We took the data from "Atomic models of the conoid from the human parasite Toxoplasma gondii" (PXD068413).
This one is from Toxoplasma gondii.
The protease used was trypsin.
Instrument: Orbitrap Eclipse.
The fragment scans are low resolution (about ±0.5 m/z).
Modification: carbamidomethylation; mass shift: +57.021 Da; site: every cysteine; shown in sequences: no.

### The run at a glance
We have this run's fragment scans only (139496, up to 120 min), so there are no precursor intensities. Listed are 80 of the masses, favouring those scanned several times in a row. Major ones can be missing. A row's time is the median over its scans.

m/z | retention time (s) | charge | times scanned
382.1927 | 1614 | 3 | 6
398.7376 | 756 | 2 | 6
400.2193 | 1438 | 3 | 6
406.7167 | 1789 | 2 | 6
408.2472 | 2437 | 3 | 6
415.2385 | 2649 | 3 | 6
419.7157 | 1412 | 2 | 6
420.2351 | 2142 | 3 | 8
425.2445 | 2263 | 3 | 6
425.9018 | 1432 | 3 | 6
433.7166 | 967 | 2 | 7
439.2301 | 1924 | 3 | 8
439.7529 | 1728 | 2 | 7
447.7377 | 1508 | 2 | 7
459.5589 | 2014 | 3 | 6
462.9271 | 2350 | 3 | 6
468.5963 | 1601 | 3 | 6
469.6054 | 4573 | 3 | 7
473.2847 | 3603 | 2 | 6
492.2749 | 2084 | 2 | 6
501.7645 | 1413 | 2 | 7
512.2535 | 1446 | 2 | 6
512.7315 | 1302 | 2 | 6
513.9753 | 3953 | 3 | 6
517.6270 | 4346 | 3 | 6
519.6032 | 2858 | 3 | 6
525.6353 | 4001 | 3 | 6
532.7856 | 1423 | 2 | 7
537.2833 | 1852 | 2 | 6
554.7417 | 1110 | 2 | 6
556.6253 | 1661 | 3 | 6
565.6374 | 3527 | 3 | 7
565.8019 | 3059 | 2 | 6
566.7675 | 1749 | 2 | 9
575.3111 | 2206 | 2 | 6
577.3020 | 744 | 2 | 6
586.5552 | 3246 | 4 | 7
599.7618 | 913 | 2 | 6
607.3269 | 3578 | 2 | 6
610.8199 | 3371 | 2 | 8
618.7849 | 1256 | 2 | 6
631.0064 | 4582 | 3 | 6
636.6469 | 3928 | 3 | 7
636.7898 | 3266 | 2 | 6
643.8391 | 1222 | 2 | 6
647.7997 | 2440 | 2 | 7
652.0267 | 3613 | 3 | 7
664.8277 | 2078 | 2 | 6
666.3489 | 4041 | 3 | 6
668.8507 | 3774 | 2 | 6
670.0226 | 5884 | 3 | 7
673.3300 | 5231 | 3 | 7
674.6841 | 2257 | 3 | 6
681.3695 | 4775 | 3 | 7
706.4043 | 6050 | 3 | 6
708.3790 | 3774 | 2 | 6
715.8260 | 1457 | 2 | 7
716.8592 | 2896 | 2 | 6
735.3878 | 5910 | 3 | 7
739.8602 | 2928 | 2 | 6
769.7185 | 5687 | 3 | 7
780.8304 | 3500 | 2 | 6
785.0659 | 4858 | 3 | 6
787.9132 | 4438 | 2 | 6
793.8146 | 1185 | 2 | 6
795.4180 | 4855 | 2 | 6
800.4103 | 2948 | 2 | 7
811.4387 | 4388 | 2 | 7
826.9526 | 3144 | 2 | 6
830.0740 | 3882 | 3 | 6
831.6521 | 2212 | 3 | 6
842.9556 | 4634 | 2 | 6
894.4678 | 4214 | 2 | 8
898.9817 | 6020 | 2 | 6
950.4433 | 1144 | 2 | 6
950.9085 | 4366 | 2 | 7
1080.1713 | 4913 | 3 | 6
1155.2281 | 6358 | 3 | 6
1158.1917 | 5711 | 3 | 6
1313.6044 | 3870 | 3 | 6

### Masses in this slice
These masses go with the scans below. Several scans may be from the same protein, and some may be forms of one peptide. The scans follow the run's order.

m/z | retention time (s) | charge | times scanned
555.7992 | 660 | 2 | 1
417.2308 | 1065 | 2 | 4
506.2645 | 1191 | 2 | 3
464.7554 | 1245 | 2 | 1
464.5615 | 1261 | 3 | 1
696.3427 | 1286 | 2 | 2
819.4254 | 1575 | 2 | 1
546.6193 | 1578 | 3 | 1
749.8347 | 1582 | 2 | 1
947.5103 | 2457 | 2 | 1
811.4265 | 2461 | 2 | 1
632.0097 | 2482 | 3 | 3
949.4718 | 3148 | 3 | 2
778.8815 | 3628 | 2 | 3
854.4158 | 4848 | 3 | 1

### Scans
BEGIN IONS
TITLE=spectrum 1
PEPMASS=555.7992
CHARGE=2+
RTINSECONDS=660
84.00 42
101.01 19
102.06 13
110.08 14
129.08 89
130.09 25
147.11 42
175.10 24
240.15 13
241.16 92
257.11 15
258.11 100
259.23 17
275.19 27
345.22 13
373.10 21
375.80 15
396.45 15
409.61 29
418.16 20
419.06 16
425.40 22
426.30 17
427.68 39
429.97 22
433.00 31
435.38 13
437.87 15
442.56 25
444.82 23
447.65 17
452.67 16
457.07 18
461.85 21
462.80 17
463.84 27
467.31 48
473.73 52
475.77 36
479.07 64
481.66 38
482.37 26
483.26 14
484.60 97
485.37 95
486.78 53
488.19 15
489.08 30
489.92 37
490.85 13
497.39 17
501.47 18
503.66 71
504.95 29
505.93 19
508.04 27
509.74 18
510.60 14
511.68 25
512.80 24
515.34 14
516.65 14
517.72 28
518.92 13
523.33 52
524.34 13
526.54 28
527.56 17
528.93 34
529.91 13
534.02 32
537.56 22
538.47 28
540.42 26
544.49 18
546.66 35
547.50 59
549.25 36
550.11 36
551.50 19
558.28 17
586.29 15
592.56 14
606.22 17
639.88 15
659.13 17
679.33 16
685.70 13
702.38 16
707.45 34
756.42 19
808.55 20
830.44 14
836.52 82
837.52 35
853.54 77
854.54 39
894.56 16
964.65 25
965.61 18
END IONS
Rank 1: TRPPPGTEQK
Confidence: 0.99
Source protein: Uncharacterized protein (TGRH88_028020, A0A7J6K6Q1)
Assignments: 129.08: y1-H2O+, 147.11: y1+, 240.15: b2-H2O+, 241.16: b2-NH3+, 257.11: y2-H2O+, 258.11: b2+, 275.19: y2+, 435.38: b4-NH3+, 488.19: y4-NH3+, 546.66: prec-H2O++, 549.25: b5+, 606.22: b6+, 707.45: b7+, 756.42: y7+, 836.52: b8+, 837.52: b8+ isotope, 853.54: y8+, 854.54: y8+ isotope, 964.65: b9+, 965.61: b9+ isotope

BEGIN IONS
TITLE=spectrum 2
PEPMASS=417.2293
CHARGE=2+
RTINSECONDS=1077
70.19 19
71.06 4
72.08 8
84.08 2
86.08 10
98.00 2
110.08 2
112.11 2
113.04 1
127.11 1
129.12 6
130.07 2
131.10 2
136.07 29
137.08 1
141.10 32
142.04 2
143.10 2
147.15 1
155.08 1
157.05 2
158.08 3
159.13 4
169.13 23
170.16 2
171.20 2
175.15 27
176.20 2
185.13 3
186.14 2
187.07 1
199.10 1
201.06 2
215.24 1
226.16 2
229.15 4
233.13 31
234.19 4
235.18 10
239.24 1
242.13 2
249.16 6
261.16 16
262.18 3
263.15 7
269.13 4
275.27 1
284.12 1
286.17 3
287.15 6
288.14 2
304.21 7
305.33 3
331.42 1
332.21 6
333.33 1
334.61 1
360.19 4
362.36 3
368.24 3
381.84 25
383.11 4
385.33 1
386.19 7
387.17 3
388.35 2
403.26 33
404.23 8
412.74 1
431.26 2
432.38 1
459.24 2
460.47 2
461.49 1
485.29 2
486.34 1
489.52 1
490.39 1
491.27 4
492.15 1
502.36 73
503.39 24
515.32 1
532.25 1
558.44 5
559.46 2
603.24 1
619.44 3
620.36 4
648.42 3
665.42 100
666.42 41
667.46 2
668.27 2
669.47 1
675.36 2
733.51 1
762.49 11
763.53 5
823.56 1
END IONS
Rank 1: APYVVER
Confidence: 0.99
Source protein: Uncharacterized protein (TGRH88_028020, A0A7J6K6Q1)
Assignments: 70.19: imm. P, 72.08: imm. V, 136.07: imm. Y, 141.10: a2+, 169.13: b2+, 175.15: y1+, 286.17: y2-H2O+, 287.15: y2-NH3+, 332.21: b3+, 381.84: y6++, 386.19: y3-NH3+, 403.26: y3+, 404.23: y3+ isotope, 502.36: y4+, 503.39: y4+ isotope, 648.42: y5-NH3+, 665.42: y5+, 666.42: y5+ isotope, 762.49: y6+, 763.53: y6+ isotope

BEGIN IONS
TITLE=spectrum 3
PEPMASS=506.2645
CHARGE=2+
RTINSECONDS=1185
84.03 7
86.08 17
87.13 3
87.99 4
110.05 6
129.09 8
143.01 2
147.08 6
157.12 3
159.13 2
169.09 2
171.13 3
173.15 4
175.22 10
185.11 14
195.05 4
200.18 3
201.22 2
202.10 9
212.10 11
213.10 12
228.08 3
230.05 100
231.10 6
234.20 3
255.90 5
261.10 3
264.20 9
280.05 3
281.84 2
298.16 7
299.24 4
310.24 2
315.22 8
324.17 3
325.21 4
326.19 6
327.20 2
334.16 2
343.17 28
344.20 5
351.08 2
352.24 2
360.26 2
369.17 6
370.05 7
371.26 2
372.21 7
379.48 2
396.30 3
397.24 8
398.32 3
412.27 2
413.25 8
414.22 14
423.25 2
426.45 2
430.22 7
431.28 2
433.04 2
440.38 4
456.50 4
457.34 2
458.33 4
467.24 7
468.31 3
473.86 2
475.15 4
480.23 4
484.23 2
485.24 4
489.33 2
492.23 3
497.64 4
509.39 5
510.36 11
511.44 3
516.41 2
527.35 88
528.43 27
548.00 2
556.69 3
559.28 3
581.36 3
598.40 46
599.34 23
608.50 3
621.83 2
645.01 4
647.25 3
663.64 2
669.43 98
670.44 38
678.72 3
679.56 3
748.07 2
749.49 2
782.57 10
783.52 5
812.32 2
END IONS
Rank 1: DNIAAPPGTR
Confidence: 0.99
Source protein: Uncharacterized protein (TGRH88_028020, A0A7J6K6Q1)
Assignments: 86.08: imm. L/I, 157.12: y1-H2O+, 175.22: y1+, 202.10: a2+, 212.10: b2-H2O+, 213.10: b2-NH3+, 230.05: b2+, 264.20: y5++, 325.21: b3-H2O+, 326.19: b3-NH3+, 343.17: b3+, 396.30: b4-H2O+, 397.24: b4-NH3+, 398.32: b4-NH3+ isotope, 412.27: y4-H2O+, 413.25: y4-NH3+, 414.22: b4+, 430.22: y4+, 431.28: y4+ isotope, 467.24: b5-H2O+, 485.24: b5+, 510.36: y5-NH3+, 511.44: y5-NH3+ isotope, 527.35: y5+, 528.43: y5+ isotope, 581.36: y6-NH3+, 598.40: y6+, 599.34: y6+ isotope, 669.43: y7+, 670.44: y7+ isotope, 782.57: y8+, 783.52: y8+ isotope

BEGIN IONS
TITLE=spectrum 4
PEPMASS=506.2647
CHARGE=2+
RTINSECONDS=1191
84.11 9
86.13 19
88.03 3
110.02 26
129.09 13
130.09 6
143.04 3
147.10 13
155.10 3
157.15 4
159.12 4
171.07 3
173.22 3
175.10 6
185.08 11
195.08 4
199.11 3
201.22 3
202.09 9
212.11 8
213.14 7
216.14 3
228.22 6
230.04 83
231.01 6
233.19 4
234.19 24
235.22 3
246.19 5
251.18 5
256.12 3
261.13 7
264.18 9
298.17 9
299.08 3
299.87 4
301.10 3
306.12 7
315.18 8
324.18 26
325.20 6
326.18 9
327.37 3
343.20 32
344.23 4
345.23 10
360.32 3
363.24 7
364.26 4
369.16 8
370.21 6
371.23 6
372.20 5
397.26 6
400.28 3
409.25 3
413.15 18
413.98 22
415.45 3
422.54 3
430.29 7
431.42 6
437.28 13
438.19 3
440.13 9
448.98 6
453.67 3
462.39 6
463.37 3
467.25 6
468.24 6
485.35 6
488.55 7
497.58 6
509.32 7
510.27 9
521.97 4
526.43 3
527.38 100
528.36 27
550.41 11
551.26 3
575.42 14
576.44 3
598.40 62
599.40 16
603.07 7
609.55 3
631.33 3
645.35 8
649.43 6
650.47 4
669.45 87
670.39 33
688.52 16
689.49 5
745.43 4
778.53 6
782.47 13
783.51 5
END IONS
The same precursor as scan 3 and at about the same time. Recurring here: scan 3's b5+, y1+, y4+, y5+, y5++, y6+, y7+ and y8+.
Rank 1: DNIAAPPGTR
Confidence: 0.99
Source protein: Uncharacterized protein (TGRH88_028020, A0A7J6K6Q1)
Assignments: 86.13: imm. L/I, 88.03: a1+, 157.15: y1-H2O+, 175.10: y1+, 202.09: a2+, 212.11: b2-H2O+, 230.04: b2+, 264.18: y5++, 315.18: a3+ or y3-H2O+, 326.18: b3-NH3+, 343.20: b3+, 397.26: b4-NH3+, 413.15: y4-NH3+, 430.29: y4+, 467.25: b5-H2O+, 485.35: b5+, 509.32: y5-H2O+, 510.27: y5-NH3+, 527.38: y5+, 528.36: y5+ isotope, 598.40: y6+, 599.40: y6+ isotope, 669.45: y7+, 670.39: y7+ isotope, 782.47: y8+, 783.51: y8+ isotope

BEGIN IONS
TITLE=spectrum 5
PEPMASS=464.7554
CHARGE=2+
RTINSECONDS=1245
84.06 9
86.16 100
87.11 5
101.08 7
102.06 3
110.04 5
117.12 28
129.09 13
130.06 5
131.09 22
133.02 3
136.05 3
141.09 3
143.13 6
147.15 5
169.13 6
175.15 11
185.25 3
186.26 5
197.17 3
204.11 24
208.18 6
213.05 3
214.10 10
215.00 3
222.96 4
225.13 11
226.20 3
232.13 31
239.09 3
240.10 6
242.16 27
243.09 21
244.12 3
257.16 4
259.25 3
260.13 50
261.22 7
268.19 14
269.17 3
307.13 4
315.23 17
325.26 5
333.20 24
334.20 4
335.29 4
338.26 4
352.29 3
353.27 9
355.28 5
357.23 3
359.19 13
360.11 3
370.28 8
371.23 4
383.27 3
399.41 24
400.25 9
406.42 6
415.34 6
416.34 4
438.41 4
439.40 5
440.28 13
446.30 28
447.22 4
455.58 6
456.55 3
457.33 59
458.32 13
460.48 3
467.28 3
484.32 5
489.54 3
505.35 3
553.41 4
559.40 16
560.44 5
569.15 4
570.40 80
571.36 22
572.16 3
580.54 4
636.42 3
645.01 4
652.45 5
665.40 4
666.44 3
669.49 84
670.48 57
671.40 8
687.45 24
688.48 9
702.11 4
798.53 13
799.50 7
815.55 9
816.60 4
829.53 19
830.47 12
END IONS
Rank 1: VCVIGPQR
Confidence: 0.99
Source protein: Uncharacterized protein (TGRH88_028020, A0A7J6K6Q1)
Assignments: 86.16: imm. L/I, 175.15: y1+, 232.13: a2+, 242.16: b2-H2O+, 260.13: b2+, 359.19: b3+, 360.11: b3+ isotope, 383.27: y3-NH3+, 400.25: y3+, 440.28: y4-NH3+, 457.33: y4+, 458.32: y4+ isotope, 553.41: y5-NH3+, 570.40: y5+, 571.36: y5+ isotope, 652.45: y6-NH3+, 669.49: y6+, 829.53: y7+, 830.47: y7+ isotope

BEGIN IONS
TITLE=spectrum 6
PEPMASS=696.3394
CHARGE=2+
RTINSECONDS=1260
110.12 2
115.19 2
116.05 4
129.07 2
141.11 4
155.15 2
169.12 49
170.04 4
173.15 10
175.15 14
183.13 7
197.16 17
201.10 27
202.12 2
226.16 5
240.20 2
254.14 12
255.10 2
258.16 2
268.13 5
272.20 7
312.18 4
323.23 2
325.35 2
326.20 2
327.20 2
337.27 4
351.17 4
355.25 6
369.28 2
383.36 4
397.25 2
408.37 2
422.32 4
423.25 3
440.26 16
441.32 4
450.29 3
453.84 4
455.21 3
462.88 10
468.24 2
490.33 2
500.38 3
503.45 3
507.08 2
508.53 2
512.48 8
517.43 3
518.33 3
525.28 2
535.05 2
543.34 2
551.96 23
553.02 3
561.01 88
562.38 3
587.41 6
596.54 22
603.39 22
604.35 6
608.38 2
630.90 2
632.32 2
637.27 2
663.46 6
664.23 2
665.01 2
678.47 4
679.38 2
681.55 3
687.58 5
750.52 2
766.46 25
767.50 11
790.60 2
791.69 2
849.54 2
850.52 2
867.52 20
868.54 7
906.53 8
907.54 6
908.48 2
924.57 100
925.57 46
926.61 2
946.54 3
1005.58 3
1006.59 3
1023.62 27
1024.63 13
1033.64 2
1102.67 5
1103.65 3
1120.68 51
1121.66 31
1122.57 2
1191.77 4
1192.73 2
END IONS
Rank 1: EAAPVGTYYGAHR
Confidence: 0.99
Source protein: Uncharacterized protein (TGRH88_028020, A0A7J6K6Q1)
Assignments: 110.12: imm. H, 173.15: a2+, 175.15: y1+, 183.13: b2-H2O+, 201.10: b2+, 254.14: b3-H2O+, 272.20: b3+, 312.18: y2+, 351.17: b4-H2O+, 369.28: b4+, 383.36: y3+, 422.32: y4-H2O+, 440.26: y4+, 441.32: y4+ isotope, 450.29: b5-H2O+, 462.88: y8++, 468.24: b5+, 512.48: y9++, 551.96: y10-H2O++, 561.01: y10++, 596.54: y11++, 603.39: y5+, 604.35: y5+ isotope, 608.38: b7-H2O+, 766.46: y6+, 767.50: y6+ isotope, 849.54: y7-H2O+, 867.52: y7+, 868.54: y7+ isotope, 906.53: y8-H2O+, 924.57: y8+, 925.57: y8+ isotope, 1005.58: y9-H2O+, 1023.62: y9+, 1024.63: y9+ isotope, 1102.67: y10-H2O+, 1120.68: y10+, 1121.66: y10+ isotope, 1191.77: y11+, 1192.73: y11+ isotope

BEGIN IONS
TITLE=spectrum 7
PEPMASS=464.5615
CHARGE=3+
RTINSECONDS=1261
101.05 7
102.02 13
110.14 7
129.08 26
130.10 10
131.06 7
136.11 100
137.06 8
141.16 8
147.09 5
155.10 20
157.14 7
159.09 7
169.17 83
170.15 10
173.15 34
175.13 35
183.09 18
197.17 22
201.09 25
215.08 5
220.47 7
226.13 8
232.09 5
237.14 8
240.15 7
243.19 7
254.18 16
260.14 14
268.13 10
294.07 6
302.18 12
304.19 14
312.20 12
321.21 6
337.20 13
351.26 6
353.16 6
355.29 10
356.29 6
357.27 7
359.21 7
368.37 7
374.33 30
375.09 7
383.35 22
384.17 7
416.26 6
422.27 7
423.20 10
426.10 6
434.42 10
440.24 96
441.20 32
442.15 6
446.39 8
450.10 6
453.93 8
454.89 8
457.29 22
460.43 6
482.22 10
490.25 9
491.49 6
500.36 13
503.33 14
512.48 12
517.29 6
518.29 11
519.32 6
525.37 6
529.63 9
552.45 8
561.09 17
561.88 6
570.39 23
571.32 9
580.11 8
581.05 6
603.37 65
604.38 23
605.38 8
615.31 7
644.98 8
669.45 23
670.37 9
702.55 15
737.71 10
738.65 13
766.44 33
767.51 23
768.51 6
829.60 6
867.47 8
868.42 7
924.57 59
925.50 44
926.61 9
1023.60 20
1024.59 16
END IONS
Same neutral mass as scan 6, in a different charge state and at about the same time. Recurring here: that scan's y4+, y5+, y6+, y7+, y8+, y9+, y9++ and y10++.
Rank 1: EAAPVGTYYGAHR
Confidence: 0.99
Source protein: Uncharacterized protein (TGRH88_028020, A0A7J6K6Q1)
Assignments: 110.14: imm. H, 136.11: imm. Y, 173.15: a2+, 175.13: y1+, 183.09: b2-H2O+, 201.09: b2+, 254.18: b3-H2O+ or b6-H2O++, 302.18: y5++, 312.20: y2+, 351.26: b4-H2O+, 383.35: y3+, 384.17: y3+ isotope, 423.20: y4-NH3+, 434.42: y7++, 440.24: y4+, 441.20: y4+ isotope, 512.48: y9++, 525.37: b6+, 561.09: y10++, 603.37: y5+, 604.38: y5+ isotope, 766.44: y6+, 867.47: y7+, 924.57: y8+, 925.50: y8+ isotope, 1023.60: y9+, 1024.59: y9+ isotope

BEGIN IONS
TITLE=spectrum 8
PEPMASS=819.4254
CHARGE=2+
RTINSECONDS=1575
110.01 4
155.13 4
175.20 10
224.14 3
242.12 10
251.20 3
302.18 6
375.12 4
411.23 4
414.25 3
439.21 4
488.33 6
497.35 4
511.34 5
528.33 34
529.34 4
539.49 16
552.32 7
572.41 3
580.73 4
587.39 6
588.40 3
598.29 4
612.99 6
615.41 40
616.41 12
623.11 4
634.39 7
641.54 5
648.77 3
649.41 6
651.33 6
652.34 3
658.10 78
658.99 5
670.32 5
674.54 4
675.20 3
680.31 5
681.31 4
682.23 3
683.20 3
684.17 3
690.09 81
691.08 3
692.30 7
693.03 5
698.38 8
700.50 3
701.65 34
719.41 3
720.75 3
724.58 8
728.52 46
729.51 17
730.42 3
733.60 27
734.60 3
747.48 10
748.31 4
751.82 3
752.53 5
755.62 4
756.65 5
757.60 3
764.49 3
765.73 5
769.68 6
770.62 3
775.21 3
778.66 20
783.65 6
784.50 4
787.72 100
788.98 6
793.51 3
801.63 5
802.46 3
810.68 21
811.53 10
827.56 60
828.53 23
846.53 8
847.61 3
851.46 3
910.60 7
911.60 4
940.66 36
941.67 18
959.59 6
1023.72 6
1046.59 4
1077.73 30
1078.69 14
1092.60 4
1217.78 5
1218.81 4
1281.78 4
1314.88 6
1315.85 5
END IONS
Rank 1: ATSPGM[+15.9949]HLVLSPQQR
Confidence: 0.99
Source protein: Uncharacterized protein (TGRH88_028020, A0A7J6K6Q1)
Assignments: 155.13: b2-H2O+, 175.20: y1+, 242.12: b3-H2O+, 511.34: y4-NH3+, 528.33: y4+, 529.34: y4+ isotope, 539.49: y9++, 615.41: y5+, 616.41: y5+ isotope, 680.31: b7-H2O+, 690.09: y12++, 698.38: b7+, 728.52: y6+, 729.51: y6+ isotope, 733.60: y13++, 793.51: b8-H2O+, 810.68: prec-H2O++, 827.56: y7+, 828.53: y7+ isotope, 910.60: b9+, 911.60: b9+ isotope, 940.66: y8+, 941.67: y8+ isotope, 1023.72: b10+, 1077.73: y9+, 1078.69: y9+ isotope, 1092.60: b11-H2O+, 1281.78: y11+

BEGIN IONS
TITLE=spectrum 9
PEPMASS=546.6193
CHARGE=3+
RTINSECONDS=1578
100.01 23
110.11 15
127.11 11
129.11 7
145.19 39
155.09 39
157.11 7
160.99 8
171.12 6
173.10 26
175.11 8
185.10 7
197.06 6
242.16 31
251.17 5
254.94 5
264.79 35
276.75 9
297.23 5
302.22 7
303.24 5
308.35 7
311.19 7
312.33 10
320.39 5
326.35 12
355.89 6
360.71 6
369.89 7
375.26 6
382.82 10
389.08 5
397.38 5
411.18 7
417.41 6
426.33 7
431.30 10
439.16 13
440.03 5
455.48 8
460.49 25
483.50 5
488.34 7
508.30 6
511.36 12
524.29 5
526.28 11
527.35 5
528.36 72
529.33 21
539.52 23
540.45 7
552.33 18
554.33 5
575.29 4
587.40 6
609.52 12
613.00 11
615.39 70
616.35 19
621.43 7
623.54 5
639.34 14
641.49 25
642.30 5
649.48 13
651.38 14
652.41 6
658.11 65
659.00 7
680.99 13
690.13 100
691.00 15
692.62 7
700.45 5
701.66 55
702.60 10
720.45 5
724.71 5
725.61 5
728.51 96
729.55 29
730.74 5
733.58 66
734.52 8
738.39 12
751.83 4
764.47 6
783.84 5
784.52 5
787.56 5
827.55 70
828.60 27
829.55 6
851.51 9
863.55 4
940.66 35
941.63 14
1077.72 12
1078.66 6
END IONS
The same neutral mass as scan 8, in a different charge state and at about the same time. Recurring here: scan 8's y5+, y6+, y7+, y8+, y9+, y9++, y12++ and y13++.
Rank 1: ATSPGM[+15.9949]HLVLSPQQR
Confidence: 0.99
Source protein: Uncharacterized protein (TGRH88_028020, A0A7J6K6Q1)
Assignments: 110.11: imm. H, 145.19: a2+, 155.09: b2-H2O+, 173.10: b2+, 175.11: y1+, 242.16: b3-H2O+, 264.79: y4++, 431.30: y3+, 460.49: y12+++, 511.36: y4-NH3+, 528.36: y4+, 529.33: y4+ isotope, 539.52: y9++, 613.00: y10++, 615.39: y5+, 616.35: y5+ isotope, 641.49: y11++, 680.99: y12-H2O++, 690.13: y12++, 728.51: y6+, 729.55: y6+ isotope, 733.58: y13++, 827.55: y7+, 828.60: y7+ isotope, 940.66: y8+, 941.63: y8+ isotope, 1077.72: y9+, 1078.66: y9+ isotope

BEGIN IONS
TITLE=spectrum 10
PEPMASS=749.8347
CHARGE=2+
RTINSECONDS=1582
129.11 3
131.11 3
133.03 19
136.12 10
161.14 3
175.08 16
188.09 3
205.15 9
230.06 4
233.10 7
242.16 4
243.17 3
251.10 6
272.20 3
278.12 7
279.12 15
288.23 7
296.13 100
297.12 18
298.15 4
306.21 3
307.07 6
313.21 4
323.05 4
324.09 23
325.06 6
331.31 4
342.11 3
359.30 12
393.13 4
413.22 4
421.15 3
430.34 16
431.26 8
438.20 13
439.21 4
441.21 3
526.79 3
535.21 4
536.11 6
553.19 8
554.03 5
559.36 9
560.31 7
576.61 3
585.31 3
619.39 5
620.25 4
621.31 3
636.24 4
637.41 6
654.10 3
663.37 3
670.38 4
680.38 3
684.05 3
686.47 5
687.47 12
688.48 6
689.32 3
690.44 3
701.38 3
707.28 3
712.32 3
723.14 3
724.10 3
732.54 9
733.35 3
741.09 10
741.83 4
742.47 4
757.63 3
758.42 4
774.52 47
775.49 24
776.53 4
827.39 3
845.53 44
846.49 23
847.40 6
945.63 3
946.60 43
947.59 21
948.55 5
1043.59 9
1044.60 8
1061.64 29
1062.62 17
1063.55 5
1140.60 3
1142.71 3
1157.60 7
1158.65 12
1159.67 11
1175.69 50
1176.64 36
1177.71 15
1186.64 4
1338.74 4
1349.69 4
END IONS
Rank 1: CYNDTASQEAALR
Confidence: 0.99
Source protein: Uncharacterized protein (TGRH88_028020, A0A7J6K6Q1)
Assignments: 133.03: a1+, 136.12: imm. Y, 175.08: y1+, 288.23: y2+, 296.13: a2+, 306.21: b2-H2O+, 324.09: b2+, 359.30: y3+, 421.15: b3-NH3+, 430.34: y4+, 438.20: b3+, 439.21: b3+ isotope, 535.21: b4-H2O+, 553.19: b4+, 559.36: y5+, 636.24: b5-H2O+, 637.41: b5-NH3+, 687.47: y6+, 688.48: y6+ isotope, 707.28: b6-H2O+, 741.09: prec-H2O++, 774.52: y7+, 775.49: y7+ isotope, 845.53: y8+, 846.49: y8+ isotope, 946.60: y9+, 947.59: y9+ isotope, 1043.59: y10-H2O+, 1061.64: y10+, 1062.62: y10+ isotope, 1140.60: b10+, 1157.60: y11-H2O+, 1158.65: y11-NH3+, 1159.67: y11-NH3+ isotope, 1175.69: y11+, 1176.64: y11+ isotope, 1338.74: y12+

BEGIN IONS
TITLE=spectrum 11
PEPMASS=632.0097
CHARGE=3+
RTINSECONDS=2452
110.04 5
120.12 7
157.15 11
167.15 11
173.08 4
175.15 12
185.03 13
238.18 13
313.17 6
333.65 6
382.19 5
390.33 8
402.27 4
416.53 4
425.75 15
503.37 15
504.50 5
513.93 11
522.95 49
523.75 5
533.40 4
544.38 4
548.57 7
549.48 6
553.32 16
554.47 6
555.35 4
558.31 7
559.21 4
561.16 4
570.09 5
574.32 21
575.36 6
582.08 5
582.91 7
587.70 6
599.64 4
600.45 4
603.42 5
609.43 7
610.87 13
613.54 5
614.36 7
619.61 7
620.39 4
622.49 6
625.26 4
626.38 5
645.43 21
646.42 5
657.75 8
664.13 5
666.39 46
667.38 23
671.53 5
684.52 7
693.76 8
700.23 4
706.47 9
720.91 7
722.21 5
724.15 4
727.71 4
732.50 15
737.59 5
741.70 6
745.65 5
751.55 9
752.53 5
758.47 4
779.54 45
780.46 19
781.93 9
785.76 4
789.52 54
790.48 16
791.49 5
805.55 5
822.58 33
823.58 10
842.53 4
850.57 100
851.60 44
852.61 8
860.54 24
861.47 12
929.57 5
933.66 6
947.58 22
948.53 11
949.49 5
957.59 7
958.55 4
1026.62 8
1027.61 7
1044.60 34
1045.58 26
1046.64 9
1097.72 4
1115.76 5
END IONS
Rank 1: RPSPDLLAPSAGSAATVQR
Confidence: 0.99
Source protein: Uncharacterized protein (TGRH88_028020, A0A7J6K6Q1)
Assignments: 157.15: y1-H2O+, 175.15: y1+, 390.33: b7++, 402.27: y3+, 425.75: b8++, 503.37: y4+, 504.50: y4+ isotope, 513.93: y11-H2O++, 522.95: y11++, 553.32: b5+ or b11++, 558.31: y12++, 574.32: y5+, 575.36: y5+ isotope, 645.43: y6+, 646.42: y6+ isotope, 666.39: b6+, 667.38: b6+ isotope, 671.53: y14++, 732.50: y7+, 751.55: a7+, 779.54: b7+, 780.46: b7+ isotope, 789.52: y8+, 790.48: y8+ isotope, 822.58: a8+, 850.57: b8+, 851.60: b8+ isotope, 860.54: y9+ or b18++, 947.58: y10+ or b9+, 1044.60: y11+, 1045.58: y11+ isotope, 1115.76: y12+

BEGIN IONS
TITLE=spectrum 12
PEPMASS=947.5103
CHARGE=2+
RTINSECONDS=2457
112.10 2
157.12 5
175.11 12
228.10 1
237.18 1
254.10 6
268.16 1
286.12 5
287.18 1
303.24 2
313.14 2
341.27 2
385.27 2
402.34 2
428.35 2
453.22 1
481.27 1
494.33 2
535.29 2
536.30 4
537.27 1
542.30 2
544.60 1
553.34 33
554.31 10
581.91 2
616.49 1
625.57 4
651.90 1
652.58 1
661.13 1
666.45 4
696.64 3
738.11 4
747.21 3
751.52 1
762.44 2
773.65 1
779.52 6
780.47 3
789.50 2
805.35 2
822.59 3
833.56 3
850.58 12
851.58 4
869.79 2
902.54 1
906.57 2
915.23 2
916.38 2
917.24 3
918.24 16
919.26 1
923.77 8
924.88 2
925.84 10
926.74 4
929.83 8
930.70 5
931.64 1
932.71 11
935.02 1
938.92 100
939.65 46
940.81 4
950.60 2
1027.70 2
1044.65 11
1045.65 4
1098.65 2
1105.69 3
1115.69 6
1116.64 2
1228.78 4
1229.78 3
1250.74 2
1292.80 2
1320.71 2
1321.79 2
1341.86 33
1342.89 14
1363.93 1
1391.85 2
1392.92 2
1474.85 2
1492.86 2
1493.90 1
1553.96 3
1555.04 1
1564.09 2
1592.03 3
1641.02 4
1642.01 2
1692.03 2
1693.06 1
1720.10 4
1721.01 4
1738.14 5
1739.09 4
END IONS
The same neutral mass as scan 11, in a different charge state and at about the same time. Recurring here: scan 11's b6+, b7+, b8+, y1+, y3+, y8+, y11+ and y12+.
Rank 1: RPSPDLLAPSAGSAATVQR
Confidence: 0.99
Source protein: Uncharacterized protein (TGRH88_028020, A0A7J6K6Q1)
Assignments: 157.12: y1-H2O+, 175.11: y1+, 303.24: y2+, 341.27: b3+, 402.34: y3+, 535.29: b5-H2O+, 536.30: b5-NH3+, 537.27: b5-NH3+ isotope, 553.34: b5+, 554.31: b5+ isotope, 581.91: b12++, 666.45: b6+, 779.52: b7+, 780.47: b7+ isotope, 789.50: y8+, 822.59: a8+, 833.56: b8-NH3+, 850.58: b8+, 851.58: b8+ isotope, 869.79: y18++, 938.92: prec-H2O++, 1027.70: y11-NH3+, 1044.65: y11+, 1045.65: y11+ isotope, 1105.69: b11+, 1115.69: y12+, 1116.64: y12+ isotope, 1228.78: y13+, 1229.78: y13+ isotope, 1341.86: y14+, 1342.89: y14+ isotope, 1391.85: b15+, 1392.92: b15+ isotope, 1492.86: b16+, 1493.90: b16+ isotope, 1553.96: y16+, 1555.04: y16+ isotope, 1592.03: b17+, 1641.02: y17+, 1642.01: y17+ isotope, 1738.14: y18+, 1739.09: y18+ isotope

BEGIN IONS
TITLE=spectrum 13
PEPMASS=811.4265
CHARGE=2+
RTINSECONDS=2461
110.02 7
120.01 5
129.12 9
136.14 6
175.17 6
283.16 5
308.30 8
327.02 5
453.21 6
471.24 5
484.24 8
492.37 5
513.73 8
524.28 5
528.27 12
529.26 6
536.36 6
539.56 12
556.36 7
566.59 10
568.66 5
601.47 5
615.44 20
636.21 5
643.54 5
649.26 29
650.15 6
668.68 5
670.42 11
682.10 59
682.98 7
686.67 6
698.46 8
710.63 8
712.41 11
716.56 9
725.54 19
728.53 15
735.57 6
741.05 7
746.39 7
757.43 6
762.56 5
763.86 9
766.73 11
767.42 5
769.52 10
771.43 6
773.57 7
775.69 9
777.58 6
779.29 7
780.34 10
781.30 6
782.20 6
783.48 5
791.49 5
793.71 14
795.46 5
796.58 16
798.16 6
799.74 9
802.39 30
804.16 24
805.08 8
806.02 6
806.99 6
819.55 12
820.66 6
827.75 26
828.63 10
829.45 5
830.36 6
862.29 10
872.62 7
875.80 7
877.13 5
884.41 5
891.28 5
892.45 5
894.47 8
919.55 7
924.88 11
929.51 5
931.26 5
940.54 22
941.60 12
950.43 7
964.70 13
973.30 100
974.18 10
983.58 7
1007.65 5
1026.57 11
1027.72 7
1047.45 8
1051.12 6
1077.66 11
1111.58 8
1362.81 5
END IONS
Against scan 9, this peptide measures about 16.00 Da lighter. Recurring here: that scan's y1+, y4+, y5+, y6+, y7+, y8+, y9+ and y9++. Shifted by that mass, divided by the ion's charge: scan 9's y12++ to 682.10, y13++ to 725.54.
Rank 1: ATSPGMHLVLSPQQR
Confidence: 0.99
Source protein: Uncharacterized protein (TGRH88_028020, A0A7J6K6Q1)
Assignments: 110.02: imm. H, 175.17: y1+, 528.27: y4+, 529.26: y4+ isotope, 539.56: y9++, 615.44: y5+, 682.10: y12++, 725.54: y13++, 728.53: y6+, 795.46: b8+, 802.39: prec-H2O++, 827.75: y7+, 828.63: y7+ isotope, 894.47: b9+, 940.54: y8+, 941.60: y8+ isotope, 1007.65: b10+, 1077.66: y9+, 1362.81: y12+

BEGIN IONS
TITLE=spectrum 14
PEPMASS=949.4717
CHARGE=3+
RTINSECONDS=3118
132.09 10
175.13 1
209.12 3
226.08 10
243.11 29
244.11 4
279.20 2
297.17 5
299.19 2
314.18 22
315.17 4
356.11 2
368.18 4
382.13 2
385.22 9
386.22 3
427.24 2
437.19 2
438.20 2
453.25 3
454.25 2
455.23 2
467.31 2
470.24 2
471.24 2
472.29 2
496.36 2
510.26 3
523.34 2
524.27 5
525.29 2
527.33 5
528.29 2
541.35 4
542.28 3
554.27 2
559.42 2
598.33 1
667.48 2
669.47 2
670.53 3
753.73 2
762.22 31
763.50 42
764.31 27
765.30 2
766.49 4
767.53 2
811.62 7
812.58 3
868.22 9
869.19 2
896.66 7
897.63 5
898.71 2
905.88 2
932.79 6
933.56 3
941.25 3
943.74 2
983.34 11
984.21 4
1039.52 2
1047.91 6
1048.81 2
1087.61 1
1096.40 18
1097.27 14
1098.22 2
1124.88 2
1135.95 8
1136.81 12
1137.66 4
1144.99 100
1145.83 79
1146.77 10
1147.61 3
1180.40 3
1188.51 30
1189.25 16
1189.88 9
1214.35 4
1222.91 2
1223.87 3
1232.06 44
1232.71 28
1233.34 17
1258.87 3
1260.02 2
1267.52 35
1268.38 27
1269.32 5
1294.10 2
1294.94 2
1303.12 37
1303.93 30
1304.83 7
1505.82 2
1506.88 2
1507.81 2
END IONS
Rank 1: NQAASSPPETELVPSGNRDNIAAPPGTR
Confidence: 0.99
Source protein: Uncharacterized protein (TGRH88_028020, A0A7J6K6Q1)
Assignments: 226.08: b2-NH3+, 243.11: b2+, 297.17: b3-NH3+, 314.18: b3+, 368.18: b4-NH3+, 385.22: b4+, 386.22: b4+ isotope, 510.26: y5-NH3+, 527.33: y5+, 528.29: y5+ isotope, 762.22: y15++, 763.50: y22+++, 811.62: y16++, 868.22: y17++, 896.66: y9+, 897.63: y9+ isotope, 932.79: y18++, 983.34: b10+ or y19++, 1096.40: y21++, 1144.99: y22++, 1188.51: y23++, 1232.06: y24++, 1267.52: y25++, 1303.12: y26++

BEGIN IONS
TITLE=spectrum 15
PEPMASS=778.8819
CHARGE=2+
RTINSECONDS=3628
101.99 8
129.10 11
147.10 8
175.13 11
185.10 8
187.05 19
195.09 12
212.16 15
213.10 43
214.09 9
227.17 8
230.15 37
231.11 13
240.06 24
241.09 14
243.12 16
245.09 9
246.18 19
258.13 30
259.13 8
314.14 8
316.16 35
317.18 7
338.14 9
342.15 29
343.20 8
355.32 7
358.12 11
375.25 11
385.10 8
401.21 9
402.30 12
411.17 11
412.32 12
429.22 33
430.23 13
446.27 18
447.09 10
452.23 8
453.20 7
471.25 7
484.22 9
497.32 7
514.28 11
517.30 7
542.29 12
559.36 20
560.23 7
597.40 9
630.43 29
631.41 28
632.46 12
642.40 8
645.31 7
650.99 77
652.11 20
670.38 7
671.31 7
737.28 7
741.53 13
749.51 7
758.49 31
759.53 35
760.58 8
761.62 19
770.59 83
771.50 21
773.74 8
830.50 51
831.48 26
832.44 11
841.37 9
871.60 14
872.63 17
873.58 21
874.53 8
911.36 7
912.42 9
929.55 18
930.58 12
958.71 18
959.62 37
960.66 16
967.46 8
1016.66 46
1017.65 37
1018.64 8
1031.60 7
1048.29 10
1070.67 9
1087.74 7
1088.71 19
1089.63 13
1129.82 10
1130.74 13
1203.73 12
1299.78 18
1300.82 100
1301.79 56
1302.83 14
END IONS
Rank 1: QEPDESLQALAEAR
Confidence: 0.99
Source protein: Uncharacterized protein (TGRH88_028020, A0A7J6K6Q1)
Assignments: 175.13: y1+, 230.15: a2+, 240.06: b2-H2O+, 246.18: y2+, 258.13: b2+, 338.14: b3-NH3+, 355.32: b3+, 358.12: y3-NH3+, 375.25: y3+, 429.22: y4-NH3+, 430.23: y4-NH3+ isotope, 446.27: y4+, 452.23: b4-H2O+, 542.29: y5-NH3+, 559.36: y5+, 560.23: y5+ isotope, 630.43: y6+, 758.49: y7+, 871.60: y8+, 958.71: y9+, 1087.74: y10+, 1299.78: y12+

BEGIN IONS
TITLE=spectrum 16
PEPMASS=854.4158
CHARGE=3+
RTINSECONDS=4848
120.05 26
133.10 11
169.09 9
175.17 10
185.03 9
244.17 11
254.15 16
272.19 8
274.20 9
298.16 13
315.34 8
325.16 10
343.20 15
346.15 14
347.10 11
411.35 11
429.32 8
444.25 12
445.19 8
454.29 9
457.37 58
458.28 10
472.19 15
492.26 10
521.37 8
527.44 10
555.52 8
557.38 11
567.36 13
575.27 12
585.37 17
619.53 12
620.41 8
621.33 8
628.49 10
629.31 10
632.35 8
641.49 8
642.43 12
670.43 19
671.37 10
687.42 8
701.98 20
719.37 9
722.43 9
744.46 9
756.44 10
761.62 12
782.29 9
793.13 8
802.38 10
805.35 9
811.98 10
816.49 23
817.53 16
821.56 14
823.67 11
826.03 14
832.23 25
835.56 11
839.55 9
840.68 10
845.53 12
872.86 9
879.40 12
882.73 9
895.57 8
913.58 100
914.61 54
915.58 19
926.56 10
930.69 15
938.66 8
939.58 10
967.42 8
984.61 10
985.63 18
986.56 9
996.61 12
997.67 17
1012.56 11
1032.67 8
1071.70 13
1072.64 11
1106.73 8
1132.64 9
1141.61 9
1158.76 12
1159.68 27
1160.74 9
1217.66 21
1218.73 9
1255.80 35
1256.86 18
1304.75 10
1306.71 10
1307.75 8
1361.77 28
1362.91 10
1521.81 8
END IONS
Rank 1: SSPAEITEDTQFPSSAPPSFLGAPK
Confidence: 0.99
Source protein: Uncharacterized protein (TGRH88_028020, A0A7J6K6Q1)
Assignments: 120.05: imm. F, 175.17: b2+, 244.17: y2+ or a3+, 254.15: b3-H2O+, 272.19: b3+, 315.34: y3+, 343.20: b4+, 444.25: a5+, 454.29: b5-H2O+, 457.37: y9++, 472.19: b5+, 557.38: a6+, 567.36: b6-H2O+, 585.37: b6+, 628.49: y13++, 632.35: y6+, 701.98: y14++, 719.37: y7+, 816.49: y8+, 817.53: y8+ isotope, 895.57: y9-H2O+, 913.58: y9+, 914.61: y9+ isotope, 938.66: y18++, 984.61: y10+, 1071.70: y11+, 1072.64: y11+ isotope, 1141.61: b11-H2O+ or y12-NH3+, 1158.76: y12+, 1159.68: b23++ or b11+, 1255.80: y13+, 1256.86: y13+ isotope, 1306.71: b12+, 1307.75: b12+ isotope

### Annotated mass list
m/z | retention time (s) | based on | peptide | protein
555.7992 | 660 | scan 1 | TRPPPGTEQK | Uncharacterized protein (A0A7J6K6Q1)
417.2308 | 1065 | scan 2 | APYVVER | Uncharacterized protein (A0A7J6K6Q1)
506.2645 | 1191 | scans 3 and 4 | DNIAAPPGTR | Uncharacterized protein (A0A7J6K6Q1)
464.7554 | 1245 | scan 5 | VCVIGPQR | Uncharacterized protein (A0A7J6K6Q1)
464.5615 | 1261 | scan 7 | EAAPVGTYYGAHR | Uncharacterized protein (A0A7J6K6Q1)
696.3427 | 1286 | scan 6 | EAAPVGTYYGAHR | Uncharacterized protein (A0A7J6K6Q1)
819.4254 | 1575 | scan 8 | ATSPGM[+15.9949]HLVLSPQQR | Uncharacterized protein (A0A7J6K6Q1)
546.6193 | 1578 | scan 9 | ATSPGM[+15.9949]HLVLSPQQR | Uncharacterized protein (A0A7J6K6Q1)
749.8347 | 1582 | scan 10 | CYNDTASQEAALR | Uncharacterized protein (A0A7J6K6Q1)
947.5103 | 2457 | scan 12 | RPSPDLLAPSAGSAATVQR | Uncharacterized protein (A0A7J6K6Q1)
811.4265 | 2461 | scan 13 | ATSPGMHLVLSPQQR | Uncharacterized protein (A0A7J6K6Q1)
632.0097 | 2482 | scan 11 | RPSPDLLAPSAGSAATVQR | Uncharacterized protein (A0A7J6K6Q1)
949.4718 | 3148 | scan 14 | NQAASSPPETELVPSGNRDNIAAPPGTR | Uncharacterized protein (A0A7J6K6Q1)
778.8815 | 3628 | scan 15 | QEPDESLQALAEAR | Uncharacterized protein (A0A7J6K6Q1)
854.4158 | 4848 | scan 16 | SSPAEITEDTQFPSSAPPSFLGAPK | Uncharacterized protein (A0A7J6K6Q1)

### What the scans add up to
- Scans 1, 2, 3, 4, 5, 6, 7, 8, 9, 10, 11, 12, 13, 14, 15 and 16: 11 peptides of Uncharacterized protein (TGRH88_028020, A0A7J6K6Q1). These scans cover residues 337-364, 375-399, 413-440, 475-497, 504-522 and 531-559 of its 2595 residues.